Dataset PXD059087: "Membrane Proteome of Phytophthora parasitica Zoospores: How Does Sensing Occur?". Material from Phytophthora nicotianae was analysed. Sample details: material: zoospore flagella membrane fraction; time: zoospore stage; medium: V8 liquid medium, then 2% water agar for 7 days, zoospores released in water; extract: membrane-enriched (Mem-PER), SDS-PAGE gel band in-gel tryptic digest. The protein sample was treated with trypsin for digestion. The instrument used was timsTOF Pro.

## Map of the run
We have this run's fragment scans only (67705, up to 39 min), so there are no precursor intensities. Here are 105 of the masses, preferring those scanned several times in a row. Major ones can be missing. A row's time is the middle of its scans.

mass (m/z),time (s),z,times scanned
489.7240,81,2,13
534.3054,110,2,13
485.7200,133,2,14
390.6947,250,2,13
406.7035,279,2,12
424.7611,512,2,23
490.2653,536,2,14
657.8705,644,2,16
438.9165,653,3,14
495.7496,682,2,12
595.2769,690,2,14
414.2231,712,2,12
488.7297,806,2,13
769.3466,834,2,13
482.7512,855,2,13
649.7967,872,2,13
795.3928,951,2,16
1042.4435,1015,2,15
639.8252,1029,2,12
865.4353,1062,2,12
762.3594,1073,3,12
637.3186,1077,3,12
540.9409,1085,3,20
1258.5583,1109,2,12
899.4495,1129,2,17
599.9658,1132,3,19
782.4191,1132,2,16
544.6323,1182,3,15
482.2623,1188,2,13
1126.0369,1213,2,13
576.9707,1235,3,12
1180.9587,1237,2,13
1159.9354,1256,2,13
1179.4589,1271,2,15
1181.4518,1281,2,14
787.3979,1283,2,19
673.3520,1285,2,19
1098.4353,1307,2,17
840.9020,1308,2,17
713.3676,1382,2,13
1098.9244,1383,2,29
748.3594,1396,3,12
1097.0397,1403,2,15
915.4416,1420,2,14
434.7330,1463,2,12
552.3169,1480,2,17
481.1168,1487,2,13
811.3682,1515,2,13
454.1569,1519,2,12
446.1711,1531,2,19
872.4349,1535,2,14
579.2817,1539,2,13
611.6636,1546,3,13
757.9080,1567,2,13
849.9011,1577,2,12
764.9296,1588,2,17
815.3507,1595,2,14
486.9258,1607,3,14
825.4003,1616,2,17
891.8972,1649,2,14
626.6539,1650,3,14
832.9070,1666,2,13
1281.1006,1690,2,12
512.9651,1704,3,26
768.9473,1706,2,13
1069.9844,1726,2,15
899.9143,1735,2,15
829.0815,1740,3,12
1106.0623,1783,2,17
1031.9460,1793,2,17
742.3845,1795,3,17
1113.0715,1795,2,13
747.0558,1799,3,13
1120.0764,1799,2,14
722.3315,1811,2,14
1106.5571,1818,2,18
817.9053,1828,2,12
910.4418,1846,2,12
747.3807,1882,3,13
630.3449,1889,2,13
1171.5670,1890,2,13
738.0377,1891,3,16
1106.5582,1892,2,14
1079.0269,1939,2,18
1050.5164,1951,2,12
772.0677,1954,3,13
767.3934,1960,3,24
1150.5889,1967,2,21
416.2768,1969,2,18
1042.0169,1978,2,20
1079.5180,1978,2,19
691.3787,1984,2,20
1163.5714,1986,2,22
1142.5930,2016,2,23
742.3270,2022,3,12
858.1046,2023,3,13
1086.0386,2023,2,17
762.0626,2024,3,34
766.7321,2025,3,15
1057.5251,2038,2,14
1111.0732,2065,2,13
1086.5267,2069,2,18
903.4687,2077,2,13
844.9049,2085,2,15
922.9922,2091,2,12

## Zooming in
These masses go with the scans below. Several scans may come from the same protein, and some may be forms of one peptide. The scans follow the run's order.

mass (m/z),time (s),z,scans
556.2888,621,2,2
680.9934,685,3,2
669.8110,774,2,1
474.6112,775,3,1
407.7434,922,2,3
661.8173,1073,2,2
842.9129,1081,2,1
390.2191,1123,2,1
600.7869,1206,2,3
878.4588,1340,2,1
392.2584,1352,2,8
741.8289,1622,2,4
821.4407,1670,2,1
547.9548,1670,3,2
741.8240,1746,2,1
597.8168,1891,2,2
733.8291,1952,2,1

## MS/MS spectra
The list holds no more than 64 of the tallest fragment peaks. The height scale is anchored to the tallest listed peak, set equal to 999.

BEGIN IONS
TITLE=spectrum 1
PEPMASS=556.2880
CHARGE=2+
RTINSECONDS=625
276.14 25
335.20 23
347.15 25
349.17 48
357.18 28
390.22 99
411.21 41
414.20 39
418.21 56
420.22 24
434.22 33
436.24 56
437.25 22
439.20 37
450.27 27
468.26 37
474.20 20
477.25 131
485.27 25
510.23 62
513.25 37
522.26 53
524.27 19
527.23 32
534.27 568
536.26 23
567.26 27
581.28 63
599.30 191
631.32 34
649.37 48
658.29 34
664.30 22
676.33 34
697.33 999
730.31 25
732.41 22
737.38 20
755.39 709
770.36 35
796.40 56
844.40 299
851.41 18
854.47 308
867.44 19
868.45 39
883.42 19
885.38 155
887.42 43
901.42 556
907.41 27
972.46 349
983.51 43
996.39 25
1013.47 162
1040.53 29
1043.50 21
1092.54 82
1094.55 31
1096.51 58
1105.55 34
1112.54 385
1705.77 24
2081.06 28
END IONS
Assigned peaks: 335.20 [y3] | 436.24 [y4] | 599.30 [y5] | 755.39 [y7] | 854.47 [y8] | 983.51 [y9] | 1040.53 [y10] | 357.18 [b4] | 414.20 [b5] | 676.33 [b7] | 737.38 [y7-H2O]
Peptide matches:
1. AGEVGVYTTSK (secure, 99%)

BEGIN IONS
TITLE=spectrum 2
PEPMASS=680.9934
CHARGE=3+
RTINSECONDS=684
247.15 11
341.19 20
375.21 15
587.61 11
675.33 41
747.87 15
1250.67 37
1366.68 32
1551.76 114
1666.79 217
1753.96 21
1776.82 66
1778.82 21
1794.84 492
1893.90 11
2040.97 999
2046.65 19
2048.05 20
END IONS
Assigned peaks: 341.19 [y6(2+)] | 1250.67 [y12] | 747.87 [y14(2+)] | 1551.76 [y15] | 1666.79 [y16] | 1794.84 [y17] | 1893.90 [y18] | 247.15 [b2] | 375.21 [b3] | 1776.82 [y17-H2O] | 675.33 [prec-NH3(3+)] | 2040.97 [prec]
Peptide matches:
1. FVQDGEDTGRPASPPSPQR (probable, 90%)

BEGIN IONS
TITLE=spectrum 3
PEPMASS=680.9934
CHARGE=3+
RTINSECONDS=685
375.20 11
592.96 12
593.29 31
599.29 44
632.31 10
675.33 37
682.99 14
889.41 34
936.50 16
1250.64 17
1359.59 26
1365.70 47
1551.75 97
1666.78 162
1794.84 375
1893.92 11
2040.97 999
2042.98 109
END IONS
Same precursor as scan 2 and at about the same time. Recurring here: scan 2's b3, y15, y16, y17 and y18.
Assigned peaks: 936.50 [y9] | 1250.64 [y12] | 1365.70 [y13] | 1551.75 [y15] | 1666.78 [y16] | 1794.84 [y17] | 1893.92 [y18] | 375.20 [b3] | 889.41 [y17-NH3(2+)] | 675.33 [prec-NH3(3+)] | 2040.97 [prec]
Peptide matches:
1. FVQDGEDTGRPASPPSPQR (probable, 90%)

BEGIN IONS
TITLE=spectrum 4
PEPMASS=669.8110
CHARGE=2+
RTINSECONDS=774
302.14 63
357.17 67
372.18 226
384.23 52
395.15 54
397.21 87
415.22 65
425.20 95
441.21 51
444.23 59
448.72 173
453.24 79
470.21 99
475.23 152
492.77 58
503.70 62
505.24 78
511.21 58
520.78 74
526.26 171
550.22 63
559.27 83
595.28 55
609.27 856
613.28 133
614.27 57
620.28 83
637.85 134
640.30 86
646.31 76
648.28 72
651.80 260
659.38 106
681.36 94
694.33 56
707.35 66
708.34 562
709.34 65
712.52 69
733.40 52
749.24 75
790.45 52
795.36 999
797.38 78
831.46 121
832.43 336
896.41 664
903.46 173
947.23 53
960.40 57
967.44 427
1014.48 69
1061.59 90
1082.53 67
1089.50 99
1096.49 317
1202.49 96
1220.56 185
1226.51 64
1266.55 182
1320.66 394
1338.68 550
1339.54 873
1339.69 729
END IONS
Assigned peaks: 609.27 [y5] | 708.34 [y6] | 795.36 [y7] | 896.41 [y8] | 448.72 [y8(2+)] | 967.44 [y9] | 1096.49 [y10] | 372.18 [b3] | 903.46 [y9-CH4SO] | 475.23 [y9-H2O(2+)] | 425.20 [b4-H2O] | 526.26 [b5-H2O] | 613.28 [b6-H2O] | 302.14 [int(EAT)] | 415.22 [int(LEAT)]
Peptide matches:
1. ELEATSVSM[Oxidation]EAR (probable, 90%)

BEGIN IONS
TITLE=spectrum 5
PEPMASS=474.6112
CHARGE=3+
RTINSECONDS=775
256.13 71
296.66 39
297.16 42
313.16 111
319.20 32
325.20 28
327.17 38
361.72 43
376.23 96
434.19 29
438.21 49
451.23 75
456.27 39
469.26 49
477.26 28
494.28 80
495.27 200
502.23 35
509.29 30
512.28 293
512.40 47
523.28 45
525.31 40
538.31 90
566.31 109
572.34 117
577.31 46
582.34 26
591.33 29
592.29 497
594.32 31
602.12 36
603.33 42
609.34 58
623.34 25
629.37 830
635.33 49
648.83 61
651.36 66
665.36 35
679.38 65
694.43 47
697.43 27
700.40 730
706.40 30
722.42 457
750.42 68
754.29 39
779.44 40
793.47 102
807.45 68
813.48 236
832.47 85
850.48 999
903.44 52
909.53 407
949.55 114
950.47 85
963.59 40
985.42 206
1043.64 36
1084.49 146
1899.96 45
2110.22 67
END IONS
Assigned peaks: nothing assigned
Peptide matches: unidentified

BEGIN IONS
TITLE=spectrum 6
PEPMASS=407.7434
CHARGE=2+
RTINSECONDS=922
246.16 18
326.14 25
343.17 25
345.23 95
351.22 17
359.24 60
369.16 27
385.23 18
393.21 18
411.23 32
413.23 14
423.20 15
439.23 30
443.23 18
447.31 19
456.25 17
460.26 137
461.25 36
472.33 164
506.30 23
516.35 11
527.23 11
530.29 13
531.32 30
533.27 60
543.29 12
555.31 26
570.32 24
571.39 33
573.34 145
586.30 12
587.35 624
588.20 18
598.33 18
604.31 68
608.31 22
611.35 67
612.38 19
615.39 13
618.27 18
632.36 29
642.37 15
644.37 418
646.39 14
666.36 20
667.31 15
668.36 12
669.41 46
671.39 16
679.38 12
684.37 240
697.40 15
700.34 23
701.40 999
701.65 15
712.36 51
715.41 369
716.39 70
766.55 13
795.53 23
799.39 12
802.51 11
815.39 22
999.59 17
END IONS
Assigned peaks: 359.24 [y3] | 472.33 [y4] | 587.35 [y5] | 701.40 [y6] | 343.17 [b3] | 456.25 [b4] | 570.32 [y5-NH3] | 684.37 [y6-NH3] | 326.14 [b3-NH3]
Peptide matches:
1. LNDLIAR (probable, 90%)

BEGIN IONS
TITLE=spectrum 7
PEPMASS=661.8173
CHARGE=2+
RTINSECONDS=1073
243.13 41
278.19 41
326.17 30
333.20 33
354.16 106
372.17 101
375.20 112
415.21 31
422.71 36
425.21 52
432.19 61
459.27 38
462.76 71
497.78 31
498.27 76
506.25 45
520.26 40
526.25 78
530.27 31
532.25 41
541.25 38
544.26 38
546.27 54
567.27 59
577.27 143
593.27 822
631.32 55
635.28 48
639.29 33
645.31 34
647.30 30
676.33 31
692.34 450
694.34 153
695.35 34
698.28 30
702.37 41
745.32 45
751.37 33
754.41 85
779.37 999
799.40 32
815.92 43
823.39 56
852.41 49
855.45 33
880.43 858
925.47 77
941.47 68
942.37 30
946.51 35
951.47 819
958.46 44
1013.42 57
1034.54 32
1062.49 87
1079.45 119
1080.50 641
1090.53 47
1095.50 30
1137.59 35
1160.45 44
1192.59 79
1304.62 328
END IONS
Compared with scan 4, the neutral mass is about 15.99 Da lighter. Recurring here: scan 4's b3. Moved by the same mass: scan 4's y5 to 593.27, y6 to 692.34, y7 to 779.37, y8 to 880.43, y9 to 951.47.
Assigned peaks: 375.20 [y3] | 506.25 [y4] | 593.27 [y5] | 692.34 [y6] | 779.37 [y7] | 880.43 [y8] | 951.47 [y9] | 1080.50 [y10] | 243.13 [b2] | 372.17 [b3] | 544.26 [b5] | 432.19 [y8-NH3(2+)] | 1062.49 [y10-H2O] | 532.25 [y10-NH3(2+)] | 354.16 [b3-H2O] | 425.21 [b4-H2O] | 526.25 [b5-H2O] | 799.40 [b8-H2O]
Peptide matches:
1. ELEATSVSMEAR (secure, 99%)

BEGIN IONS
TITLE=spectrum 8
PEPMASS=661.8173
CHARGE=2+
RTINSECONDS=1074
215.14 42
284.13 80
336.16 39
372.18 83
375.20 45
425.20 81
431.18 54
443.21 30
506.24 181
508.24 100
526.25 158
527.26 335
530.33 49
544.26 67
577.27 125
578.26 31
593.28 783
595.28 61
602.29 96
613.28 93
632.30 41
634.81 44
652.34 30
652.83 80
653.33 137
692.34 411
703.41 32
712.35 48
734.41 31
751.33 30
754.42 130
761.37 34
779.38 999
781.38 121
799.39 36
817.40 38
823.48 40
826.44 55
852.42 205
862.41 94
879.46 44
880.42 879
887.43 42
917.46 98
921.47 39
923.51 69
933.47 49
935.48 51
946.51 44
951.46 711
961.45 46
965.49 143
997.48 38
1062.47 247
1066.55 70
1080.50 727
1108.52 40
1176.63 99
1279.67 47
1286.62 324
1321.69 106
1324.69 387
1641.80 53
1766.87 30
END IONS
Same precursor as scan 7 and at about the same time. Shared peaks include that scan's y3, y4, y5, y6, y7, y8, y9 and y10.
Assigned peaks: 375.20 [y3] | 506.24 [y4] | 593.28 [y5] | 692.34 [y6] | 779.38 [y7] | 880.42 [y8] | 951.46 [y9] | 1080.50 [y10] | 372.18 [b3] | 443.21 [b4] | 544.26 [b5] | 817.40 [b8] | 761.37 [y7-H2O] | 862.41 [y8-H2O] | 425.20 [b4-H2O] | 526.25 [b5-H2O] | 613.28 [b6-H2O] | 712.35 [b7-H2O] | 799.39 [b8-H2O] | 215.14 [a2]
Peptide matches:
1. ELEATSVSMEAR (secure, 99%)

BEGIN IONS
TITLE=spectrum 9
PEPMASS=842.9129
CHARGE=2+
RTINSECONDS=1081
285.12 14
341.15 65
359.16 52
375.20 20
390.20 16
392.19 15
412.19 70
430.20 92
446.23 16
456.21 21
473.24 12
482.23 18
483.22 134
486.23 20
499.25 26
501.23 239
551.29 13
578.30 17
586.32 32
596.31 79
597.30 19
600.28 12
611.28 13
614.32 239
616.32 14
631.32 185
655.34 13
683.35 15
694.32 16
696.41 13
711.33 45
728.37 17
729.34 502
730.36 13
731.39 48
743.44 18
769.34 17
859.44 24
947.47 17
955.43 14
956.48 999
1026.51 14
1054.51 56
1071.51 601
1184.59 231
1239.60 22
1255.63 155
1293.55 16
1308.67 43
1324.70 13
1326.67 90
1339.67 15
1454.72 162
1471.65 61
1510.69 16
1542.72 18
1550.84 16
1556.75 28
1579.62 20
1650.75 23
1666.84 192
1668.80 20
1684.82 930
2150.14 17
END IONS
Assigned peaks: 375.20 [y3] | 446.23 [y4] | 631.32 [y6] | 859.44 [y8] | 956.48 [y9] | 1071.51 [y10] | 1184.59 [y11] | 1255.63 [y12] | 1326.67 [y13] | 1454.72 [y14] | 359.16 [b3] | 430.20 [b4] | 501.23 [b5] | 614.32 [b6] | 729.34 [b7] | 955.43 [b9] | 1054.51 [b10] | 1239.60 [b12] | 1510.69 [b15] | 1308.67 [y13-H2O] | 341.15 [b3-H2O] | 412.19 [b4-H2O] | 483.22 [b5-H2O] | 596.31 [b6-H2O] | 597.30 [b6-NH3] | 711.33 [b7-H2O] | 473.24 [a5] | 586.32 [a6] | 1026.51 [a10] | 1684.82 [prec]
Peptide matches:
1. ETQAALDPEVGQAEAR (secure, 99%)

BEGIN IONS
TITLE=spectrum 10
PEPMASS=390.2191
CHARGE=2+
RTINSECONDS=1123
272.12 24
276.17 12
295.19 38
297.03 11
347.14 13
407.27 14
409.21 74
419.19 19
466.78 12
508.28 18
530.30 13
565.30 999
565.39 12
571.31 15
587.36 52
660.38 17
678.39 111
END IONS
Assigned peaks: 508.28 [y4] | 565.30 [y5] | 678.39 [y6] | 419.19 [int(GN[Deamidated]FV)]
Peptide matches:
1. TLGN[Deamidated]FVK (probable, 90%)

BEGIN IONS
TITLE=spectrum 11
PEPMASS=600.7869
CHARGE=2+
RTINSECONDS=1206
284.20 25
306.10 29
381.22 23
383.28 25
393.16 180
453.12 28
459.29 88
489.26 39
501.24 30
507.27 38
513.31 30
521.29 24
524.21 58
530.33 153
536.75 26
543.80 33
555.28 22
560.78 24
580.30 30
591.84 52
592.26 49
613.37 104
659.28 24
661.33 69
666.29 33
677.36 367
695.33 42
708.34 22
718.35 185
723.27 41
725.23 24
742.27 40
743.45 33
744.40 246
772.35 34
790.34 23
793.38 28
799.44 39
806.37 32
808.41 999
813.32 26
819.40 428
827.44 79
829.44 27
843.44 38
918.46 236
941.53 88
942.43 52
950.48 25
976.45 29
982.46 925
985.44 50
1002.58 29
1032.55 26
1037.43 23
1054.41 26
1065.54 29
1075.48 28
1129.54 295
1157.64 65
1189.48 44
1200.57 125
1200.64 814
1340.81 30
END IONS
Assigned peaks: nothing assigned
Peptide matches: unidentified

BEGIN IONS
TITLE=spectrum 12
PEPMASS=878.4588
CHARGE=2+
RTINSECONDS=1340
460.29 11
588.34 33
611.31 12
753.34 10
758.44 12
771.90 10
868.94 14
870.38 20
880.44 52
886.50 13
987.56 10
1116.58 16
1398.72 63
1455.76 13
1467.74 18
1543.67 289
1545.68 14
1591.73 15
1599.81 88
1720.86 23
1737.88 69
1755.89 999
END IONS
Assigned peaks: 588.34 [y5] | 758.44 [y7] | 886.50 [y8] | 987.56 [y9] | 1116.58 [y10] | 1398.72 [y13] | 1455.76 [y14] | 771.90 [y15(2+)] | 1599.81 [y16] | 870.38 [b10] | 1755.89 [prec]
Peptide matches:
1. GVGSGPANETQAVQALEK (probable, 90%)

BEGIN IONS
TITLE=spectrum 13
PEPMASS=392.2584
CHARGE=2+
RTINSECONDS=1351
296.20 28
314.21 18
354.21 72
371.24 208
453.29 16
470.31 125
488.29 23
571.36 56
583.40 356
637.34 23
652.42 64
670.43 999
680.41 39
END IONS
Assigned peaks: 371.24 [y3] | 470.31 [y4] | 583.40 [y5] | 670.43 [y6] | 314.21 [b3] | 354.21 [y3-NH3] | 453.29 [y4-NH3] | 652.42 [y6-H2O] | 296.20 [b3-H2O]
Peptide matches:
1. ISLVPVR (secure, 98%)

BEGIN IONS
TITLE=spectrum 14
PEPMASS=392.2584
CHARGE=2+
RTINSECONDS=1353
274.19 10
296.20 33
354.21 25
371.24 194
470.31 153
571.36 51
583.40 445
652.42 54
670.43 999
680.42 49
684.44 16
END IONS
The same precursor as scan 13 and at about the same time. Shared peaks include scan 13's y3, y4, y5 and y6.
Assigned peaks: 274.19 [y2] | 371.24 [y3] | 470.31 [y4] | 583.40 [y5] | 670.43 [y6] | 652.42 [y6-H2O] | 296.20 [b3-H2O]
Peptide matches:
1. ISLVPVR (secure, 98%)

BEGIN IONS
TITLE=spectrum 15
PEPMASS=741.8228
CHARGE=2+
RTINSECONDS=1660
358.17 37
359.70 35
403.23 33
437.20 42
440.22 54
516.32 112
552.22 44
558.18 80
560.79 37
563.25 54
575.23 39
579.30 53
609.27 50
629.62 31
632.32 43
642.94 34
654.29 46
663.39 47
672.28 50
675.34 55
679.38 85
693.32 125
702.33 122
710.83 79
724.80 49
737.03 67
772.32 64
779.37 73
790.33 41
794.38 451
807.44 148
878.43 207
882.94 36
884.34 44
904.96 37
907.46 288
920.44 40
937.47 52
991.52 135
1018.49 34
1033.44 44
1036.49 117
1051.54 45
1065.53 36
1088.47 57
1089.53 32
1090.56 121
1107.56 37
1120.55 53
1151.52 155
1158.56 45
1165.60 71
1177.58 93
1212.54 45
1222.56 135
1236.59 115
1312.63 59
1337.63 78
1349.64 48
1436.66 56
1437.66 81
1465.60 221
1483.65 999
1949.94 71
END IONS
Assigned peaks: 693.32 [y5] | 794.38 [y6] | 907.46 [y7] | 1036.49 [y8] | 1151.52 [y9] | 1222.56 [y10] | 790.33 [b7] | 1018.49 [y8-H2O] | 1158.56 [y10-CH4SO] | 558.18 [b5-H2O] | 772.32 [b7-H2O] | 358.17 [int(DEL)]
Peptide matches:
1. EMADELTNM[Oxidation]WAR (secure, 99%)

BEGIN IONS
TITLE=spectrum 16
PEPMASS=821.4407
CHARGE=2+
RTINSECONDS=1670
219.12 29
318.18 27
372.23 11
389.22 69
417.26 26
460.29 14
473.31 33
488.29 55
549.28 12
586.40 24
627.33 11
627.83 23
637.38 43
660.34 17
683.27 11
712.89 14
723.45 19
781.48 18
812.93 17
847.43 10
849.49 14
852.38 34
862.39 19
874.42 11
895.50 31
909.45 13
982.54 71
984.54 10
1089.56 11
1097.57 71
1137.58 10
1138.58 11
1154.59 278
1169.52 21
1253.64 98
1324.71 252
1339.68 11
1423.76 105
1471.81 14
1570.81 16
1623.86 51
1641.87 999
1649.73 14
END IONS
Assigned peaks: 473.31 [y5] | 586.40 [y6] | 723.45 [y7] | 895.50 [y9] | 982.54 [y10] | 1097.57 [y11] | 549.28 [y11(2+)] | 1154.59 [y12] | 1253.64 [y13] | 627.33 [y13(2+)] | 1324.71 [y14] | 1423.76 [y15] | 1570.81 [y16] | 318.18 [b3] | 389.22 [b4] | 488.29 [b5] | 660.34 [b7] | 862.39 [b9] | 1339.68 [b14] | 460.29 [a5] | 812.93 [prec-NH3(2+)] | 1641.87 [prec]
Peptide matches:
1. AFVAVGDSN[Deamidated]GHIGLGVK (secure, 98%)

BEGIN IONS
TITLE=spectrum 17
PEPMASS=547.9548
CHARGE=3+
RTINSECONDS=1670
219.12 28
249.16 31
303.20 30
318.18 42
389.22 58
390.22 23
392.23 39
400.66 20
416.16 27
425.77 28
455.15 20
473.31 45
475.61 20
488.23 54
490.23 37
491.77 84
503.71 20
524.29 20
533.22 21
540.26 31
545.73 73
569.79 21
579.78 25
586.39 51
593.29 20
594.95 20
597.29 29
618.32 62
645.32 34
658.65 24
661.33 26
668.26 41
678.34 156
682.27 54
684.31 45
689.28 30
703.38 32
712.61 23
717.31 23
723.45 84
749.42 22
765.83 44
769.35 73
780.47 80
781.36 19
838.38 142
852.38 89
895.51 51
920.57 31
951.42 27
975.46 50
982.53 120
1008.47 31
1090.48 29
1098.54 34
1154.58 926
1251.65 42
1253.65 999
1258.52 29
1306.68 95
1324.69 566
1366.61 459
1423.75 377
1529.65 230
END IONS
The same neutral mass as scan 16, in a different charge state and at about the same time. Recurring here: that scan's y6, y7, y9, y10, y12, y13, y14 and y15.
Assigned peaks: 303.20 [y3] | 473.31 [y5] | 586.39 [y6] | 723.45 [y7] | 780.47 [y8] | 895.51 [y9] | 982.53 [y10] | 491.77 [y10(2+)] | 1154.58 [y12] | 1253.65 [y13] | 1324.69 [y14] | 1423.75 [y15] | 219.12 [b2] | 318.18 [b3] | 389.22 [b4] | 618.32 [y13-H2O(2+)] | 1306.68 [y14-H2O] | 703.38 [y15-H2O(2+)] | 661.33 [b14-H2O(2+)]
Peptide matches:
1. AFVAVGDSN[Deamidated]GHIGLGVK (probable, 90%)

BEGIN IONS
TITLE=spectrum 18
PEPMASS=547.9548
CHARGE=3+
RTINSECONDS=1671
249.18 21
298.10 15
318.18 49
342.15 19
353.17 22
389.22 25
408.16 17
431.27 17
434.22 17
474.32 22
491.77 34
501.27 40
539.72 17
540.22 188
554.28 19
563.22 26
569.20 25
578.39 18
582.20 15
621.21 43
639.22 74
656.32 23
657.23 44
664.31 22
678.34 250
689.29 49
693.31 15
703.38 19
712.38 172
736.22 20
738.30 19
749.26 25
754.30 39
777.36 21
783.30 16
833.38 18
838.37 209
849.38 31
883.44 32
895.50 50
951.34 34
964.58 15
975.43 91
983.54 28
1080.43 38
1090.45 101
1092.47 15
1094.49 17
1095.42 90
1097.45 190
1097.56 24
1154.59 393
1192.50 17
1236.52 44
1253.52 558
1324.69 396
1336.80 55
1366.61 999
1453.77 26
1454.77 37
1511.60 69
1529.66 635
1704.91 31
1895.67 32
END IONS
Assigned peaks: 895.50 [y9] | 491.77 [y10(2+)] | 1097.56 [y11] | 1324.69 [y14] | 712.38 [y15(2+)] | 318.18 [b3] | 389.22 [b4] | 703.38 [y15-H2O(2+)]
Peptide matches:
1. AFVAVGDSN[Deamidated]GHIGLGVK (outside chance, 35%)
2. something else (favoured, 65%)

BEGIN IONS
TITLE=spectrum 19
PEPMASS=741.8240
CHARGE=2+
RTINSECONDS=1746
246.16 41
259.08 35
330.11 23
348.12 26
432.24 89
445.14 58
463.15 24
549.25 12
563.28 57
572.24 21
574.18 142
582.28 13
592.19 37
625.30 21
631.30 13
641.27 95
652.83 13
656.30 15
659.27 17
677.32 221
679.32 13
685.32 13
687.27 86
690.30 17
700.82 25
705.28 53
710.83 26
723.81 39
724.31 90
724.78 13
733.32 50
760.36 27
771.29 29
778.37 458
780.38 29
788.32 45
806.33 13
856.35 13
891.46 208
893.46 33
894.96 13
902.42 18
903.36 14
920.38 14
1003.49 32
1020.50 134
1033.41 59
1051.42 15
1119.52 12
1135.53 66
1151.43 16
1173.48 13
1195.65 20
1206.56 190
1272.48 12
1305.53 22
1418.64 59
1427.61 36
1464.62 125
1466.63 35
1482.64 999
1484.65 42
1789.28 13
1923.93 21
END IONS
Assigned peaks: 246.16 [y2] | 432.24 [y3] | 563.28 [y4] | 677.32 [y5] | 778.37 [y6] | 891.46 [y7] | 1020.50 [y8] | 1135.53 [y9] | 1206.56 [y10] | 348.12 [b3] | 463.15 [b4] | 592.19 [b5] | 705.28 [b6] | 806.33 [b7] | 920.38 [b8] | 1051.42 [b9] | 760.36 [y6-H2O] | 1003.49 [y8-NH3] | 259.08 [b2-H2O] | 330.11 [b3-H2O] | 445.14 [b4-H2O] | 574.18 [b5-H2O] | 687.27 [b6-H2O] | 788.32 [b7-H2O] | 903.36 [b8-NH3] | 1033.41 [b9-H2O] | 733.32 [prec-NH3(2+)] | 1482.64 [prec]
Peptide matches:
1. EM[Oxidation]ADELTNMWAR (secure, 99%)

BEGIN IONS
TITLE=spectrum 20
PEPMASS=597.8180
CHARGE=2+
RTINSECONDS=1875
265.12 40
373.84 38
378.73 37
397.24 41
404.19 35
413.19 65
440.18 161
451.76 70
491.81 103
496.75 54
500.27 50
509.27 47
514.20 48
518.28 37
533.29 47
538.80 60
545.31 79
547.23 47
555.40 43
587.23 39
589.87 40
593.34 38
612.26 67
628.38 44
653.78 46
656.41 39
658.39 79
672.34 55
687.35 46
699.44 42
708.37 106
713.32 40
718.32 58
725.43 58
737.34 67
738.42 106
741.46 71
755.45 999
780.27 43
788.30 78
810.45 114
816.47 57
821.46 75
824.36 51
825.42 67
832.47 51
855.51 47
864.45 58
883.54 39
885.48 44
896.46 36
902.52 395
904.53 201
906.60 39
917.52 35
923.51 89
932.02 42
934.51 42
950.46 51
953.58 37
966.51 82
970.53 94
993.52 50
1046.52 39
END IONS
Assigned peaks: 545.31 [y4] | 658.39 [y5] | 755.45 [y6] | 902.52 [y7] | 451.76 [y7(2+)] | 440.18 [b3] | 738.42 [y6-NH3] | 885.48 [y7-NH3] | 265.12 [a2]
Peptide matches:
1. YEFPIELQR (probable, 95%)

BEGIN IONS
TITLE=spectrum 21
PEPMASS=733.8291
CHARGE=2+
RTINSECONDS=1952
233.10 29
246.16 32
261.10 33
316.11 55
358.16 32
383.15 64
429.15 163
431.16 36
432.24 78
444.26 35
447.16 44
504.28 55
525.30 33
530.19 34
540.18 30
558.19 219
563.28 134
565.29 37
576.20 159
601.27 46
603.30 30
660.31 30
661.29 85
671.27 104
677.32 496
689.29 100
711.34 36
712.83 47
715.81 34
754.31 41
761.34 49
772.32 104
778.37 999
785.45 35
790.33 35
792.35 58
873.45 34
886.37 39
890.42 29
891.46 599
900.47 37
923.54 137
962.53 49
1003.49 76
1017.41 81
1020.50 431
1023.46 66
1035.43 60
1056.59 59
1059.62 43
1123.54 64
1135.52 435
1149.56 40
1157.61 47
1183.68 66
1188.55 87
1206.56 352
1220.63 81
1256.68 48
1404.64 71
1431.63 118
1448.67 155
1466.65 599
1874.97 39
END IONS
Compared with scan 15, the neutral mass is about 15.99 Da lighter. The peaks in common include scan 15's b7. Moved by the same mass: scan 15's y5 to 677.32, y7 to 891.46, y8 to 1020.50, y9 to 1135.52, y10 to 1206.56.
Assigned peaks: 246.16 [y2] | 432.24 [y3] | 563.28 [y4] | 677.32 [y5] | 778.37 [y6] | 891.46 [y7] | 1020.50 [y8] | 1135.52 [y9] | 1206.56 [y10] | 261.10 [b2] | 447.16 [b4] | 576.20 [b5] | 689.29 [b6] | 790.33 [b7] | 1035.43 [b9] | 761.34 [y6-NH3] | 873.45 [y7-H2O] | 1003.49 [y8-NH3] | 1188.55 [y10-H2O] | 660.31 [y11-H2O(2+)] | 429.15 [b4-H2O] | 558.19 [b5-H2O] | 671.27 [b6-H2O] | 772.32 [b7-H2O] | 886.37 [b8-H2O] | 1017.41 [b9-H2O] | 233.10 [a2] | 661.29 [a6] | 1466.65 [prec] | 358.16 [int(DEL)]
Peptide matches:
1. EMADELTNMWAR (secure, 99%)

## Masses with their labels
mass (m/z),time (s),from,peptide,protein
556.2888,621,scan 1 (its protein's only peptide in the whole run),AGEVGVYTTSK,Glucosylceramidase (A0A0W8CKB0) (rests on one peptide)
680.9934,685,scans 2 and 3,FVQDGEDTGRPASPPSPQR,Vesicle-associated membrane protein/synaptobrevin-binding protein (W2I3E2)
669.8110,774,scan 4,ELEATSVSM[Oxidation]EAR,Coiled-coil domain-containing protein 40 (W2HDN9)
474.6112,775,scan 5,unassigned,-
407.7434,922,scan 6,LNDLIAR,Coiled-coil domain-containing protein 40 (W2HDN9)
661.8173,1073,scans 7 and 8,ELEATSVSMEAR,Coiled-coil domain-containing protein 40 (W2HDN9)
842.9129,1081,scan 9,ETQAALDPEVGQAEAR,Coiled-coil domain-containing protein 40 (W2HDN9)
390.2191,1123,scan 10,TLGN[Deamidated]FVK,Small ribosomal subunit protein uS5 (W2GVU1)
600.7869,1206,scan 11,unassigned,-
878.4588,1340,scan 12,GVGSGPANETQAVQALEK,Coiled-coil domain-containing protein 40 (W2HDN9)
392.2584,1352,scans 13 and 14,ISLVPVR,Small ribosomal subunit protein uS5 (W2GVU1)
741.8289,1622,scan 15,EMADELTNM[Oxidation]WAR,Vesicle-associated membrane protein/synaptobrevin-binding protein (W2I3E2)
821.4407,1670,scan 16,AFVAVGDSN[Deamidated]GHIGLGVK,Small ribosomal subunit protein uS5 (W2GVU1)
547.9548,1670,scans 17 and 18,AFVAVGDSN[Deamidated]GHIGLGVK,Small ribosomal subunit protein uS5 (W2GVU1)
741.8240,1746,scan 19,EM[Oxidation]ADELTNMWAR,Vesicle-associated membrane protein/synaptobrevin-binding protein (W2I3E2)
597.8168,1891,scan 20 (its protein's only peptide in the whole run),YEFPIELQR,CobW C-terminal domain-containing protein (W2KAV3) (rests on one peptide)
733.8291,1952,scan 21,EMADELTNMWAR,Vesicle-associated membrane protein/synaptobrevin-binding protein (W2I3E2)

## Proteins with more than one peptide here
- Scans 2, 3, 15, 19 and 21: 2 peptides of Vesicle-associated membrane protein/synaptobrevin-binding protein (AM587_10004140, W2I3E2). These scans cover residues 127-138 and 153-171 of its 338 residues.
- Scans 4, 6, 7, 8, 9 and 12: 4 peptides of Coiled-coil domain-containing protein 40 (L915_04004, W2HDN9). These scans cover residues 637-643, 668-679, 713-728 and 874-891 of its 932 residues.
- Scans 10, 13, 14, 16 and 17: 3 peptides of Small ribosomal subunit protein uS5 (AM588_10001378, W2GVU1). These scans cover residues 107-123, 141-147 and 213-219 of its 261 residues. Scan 18 may belong here too.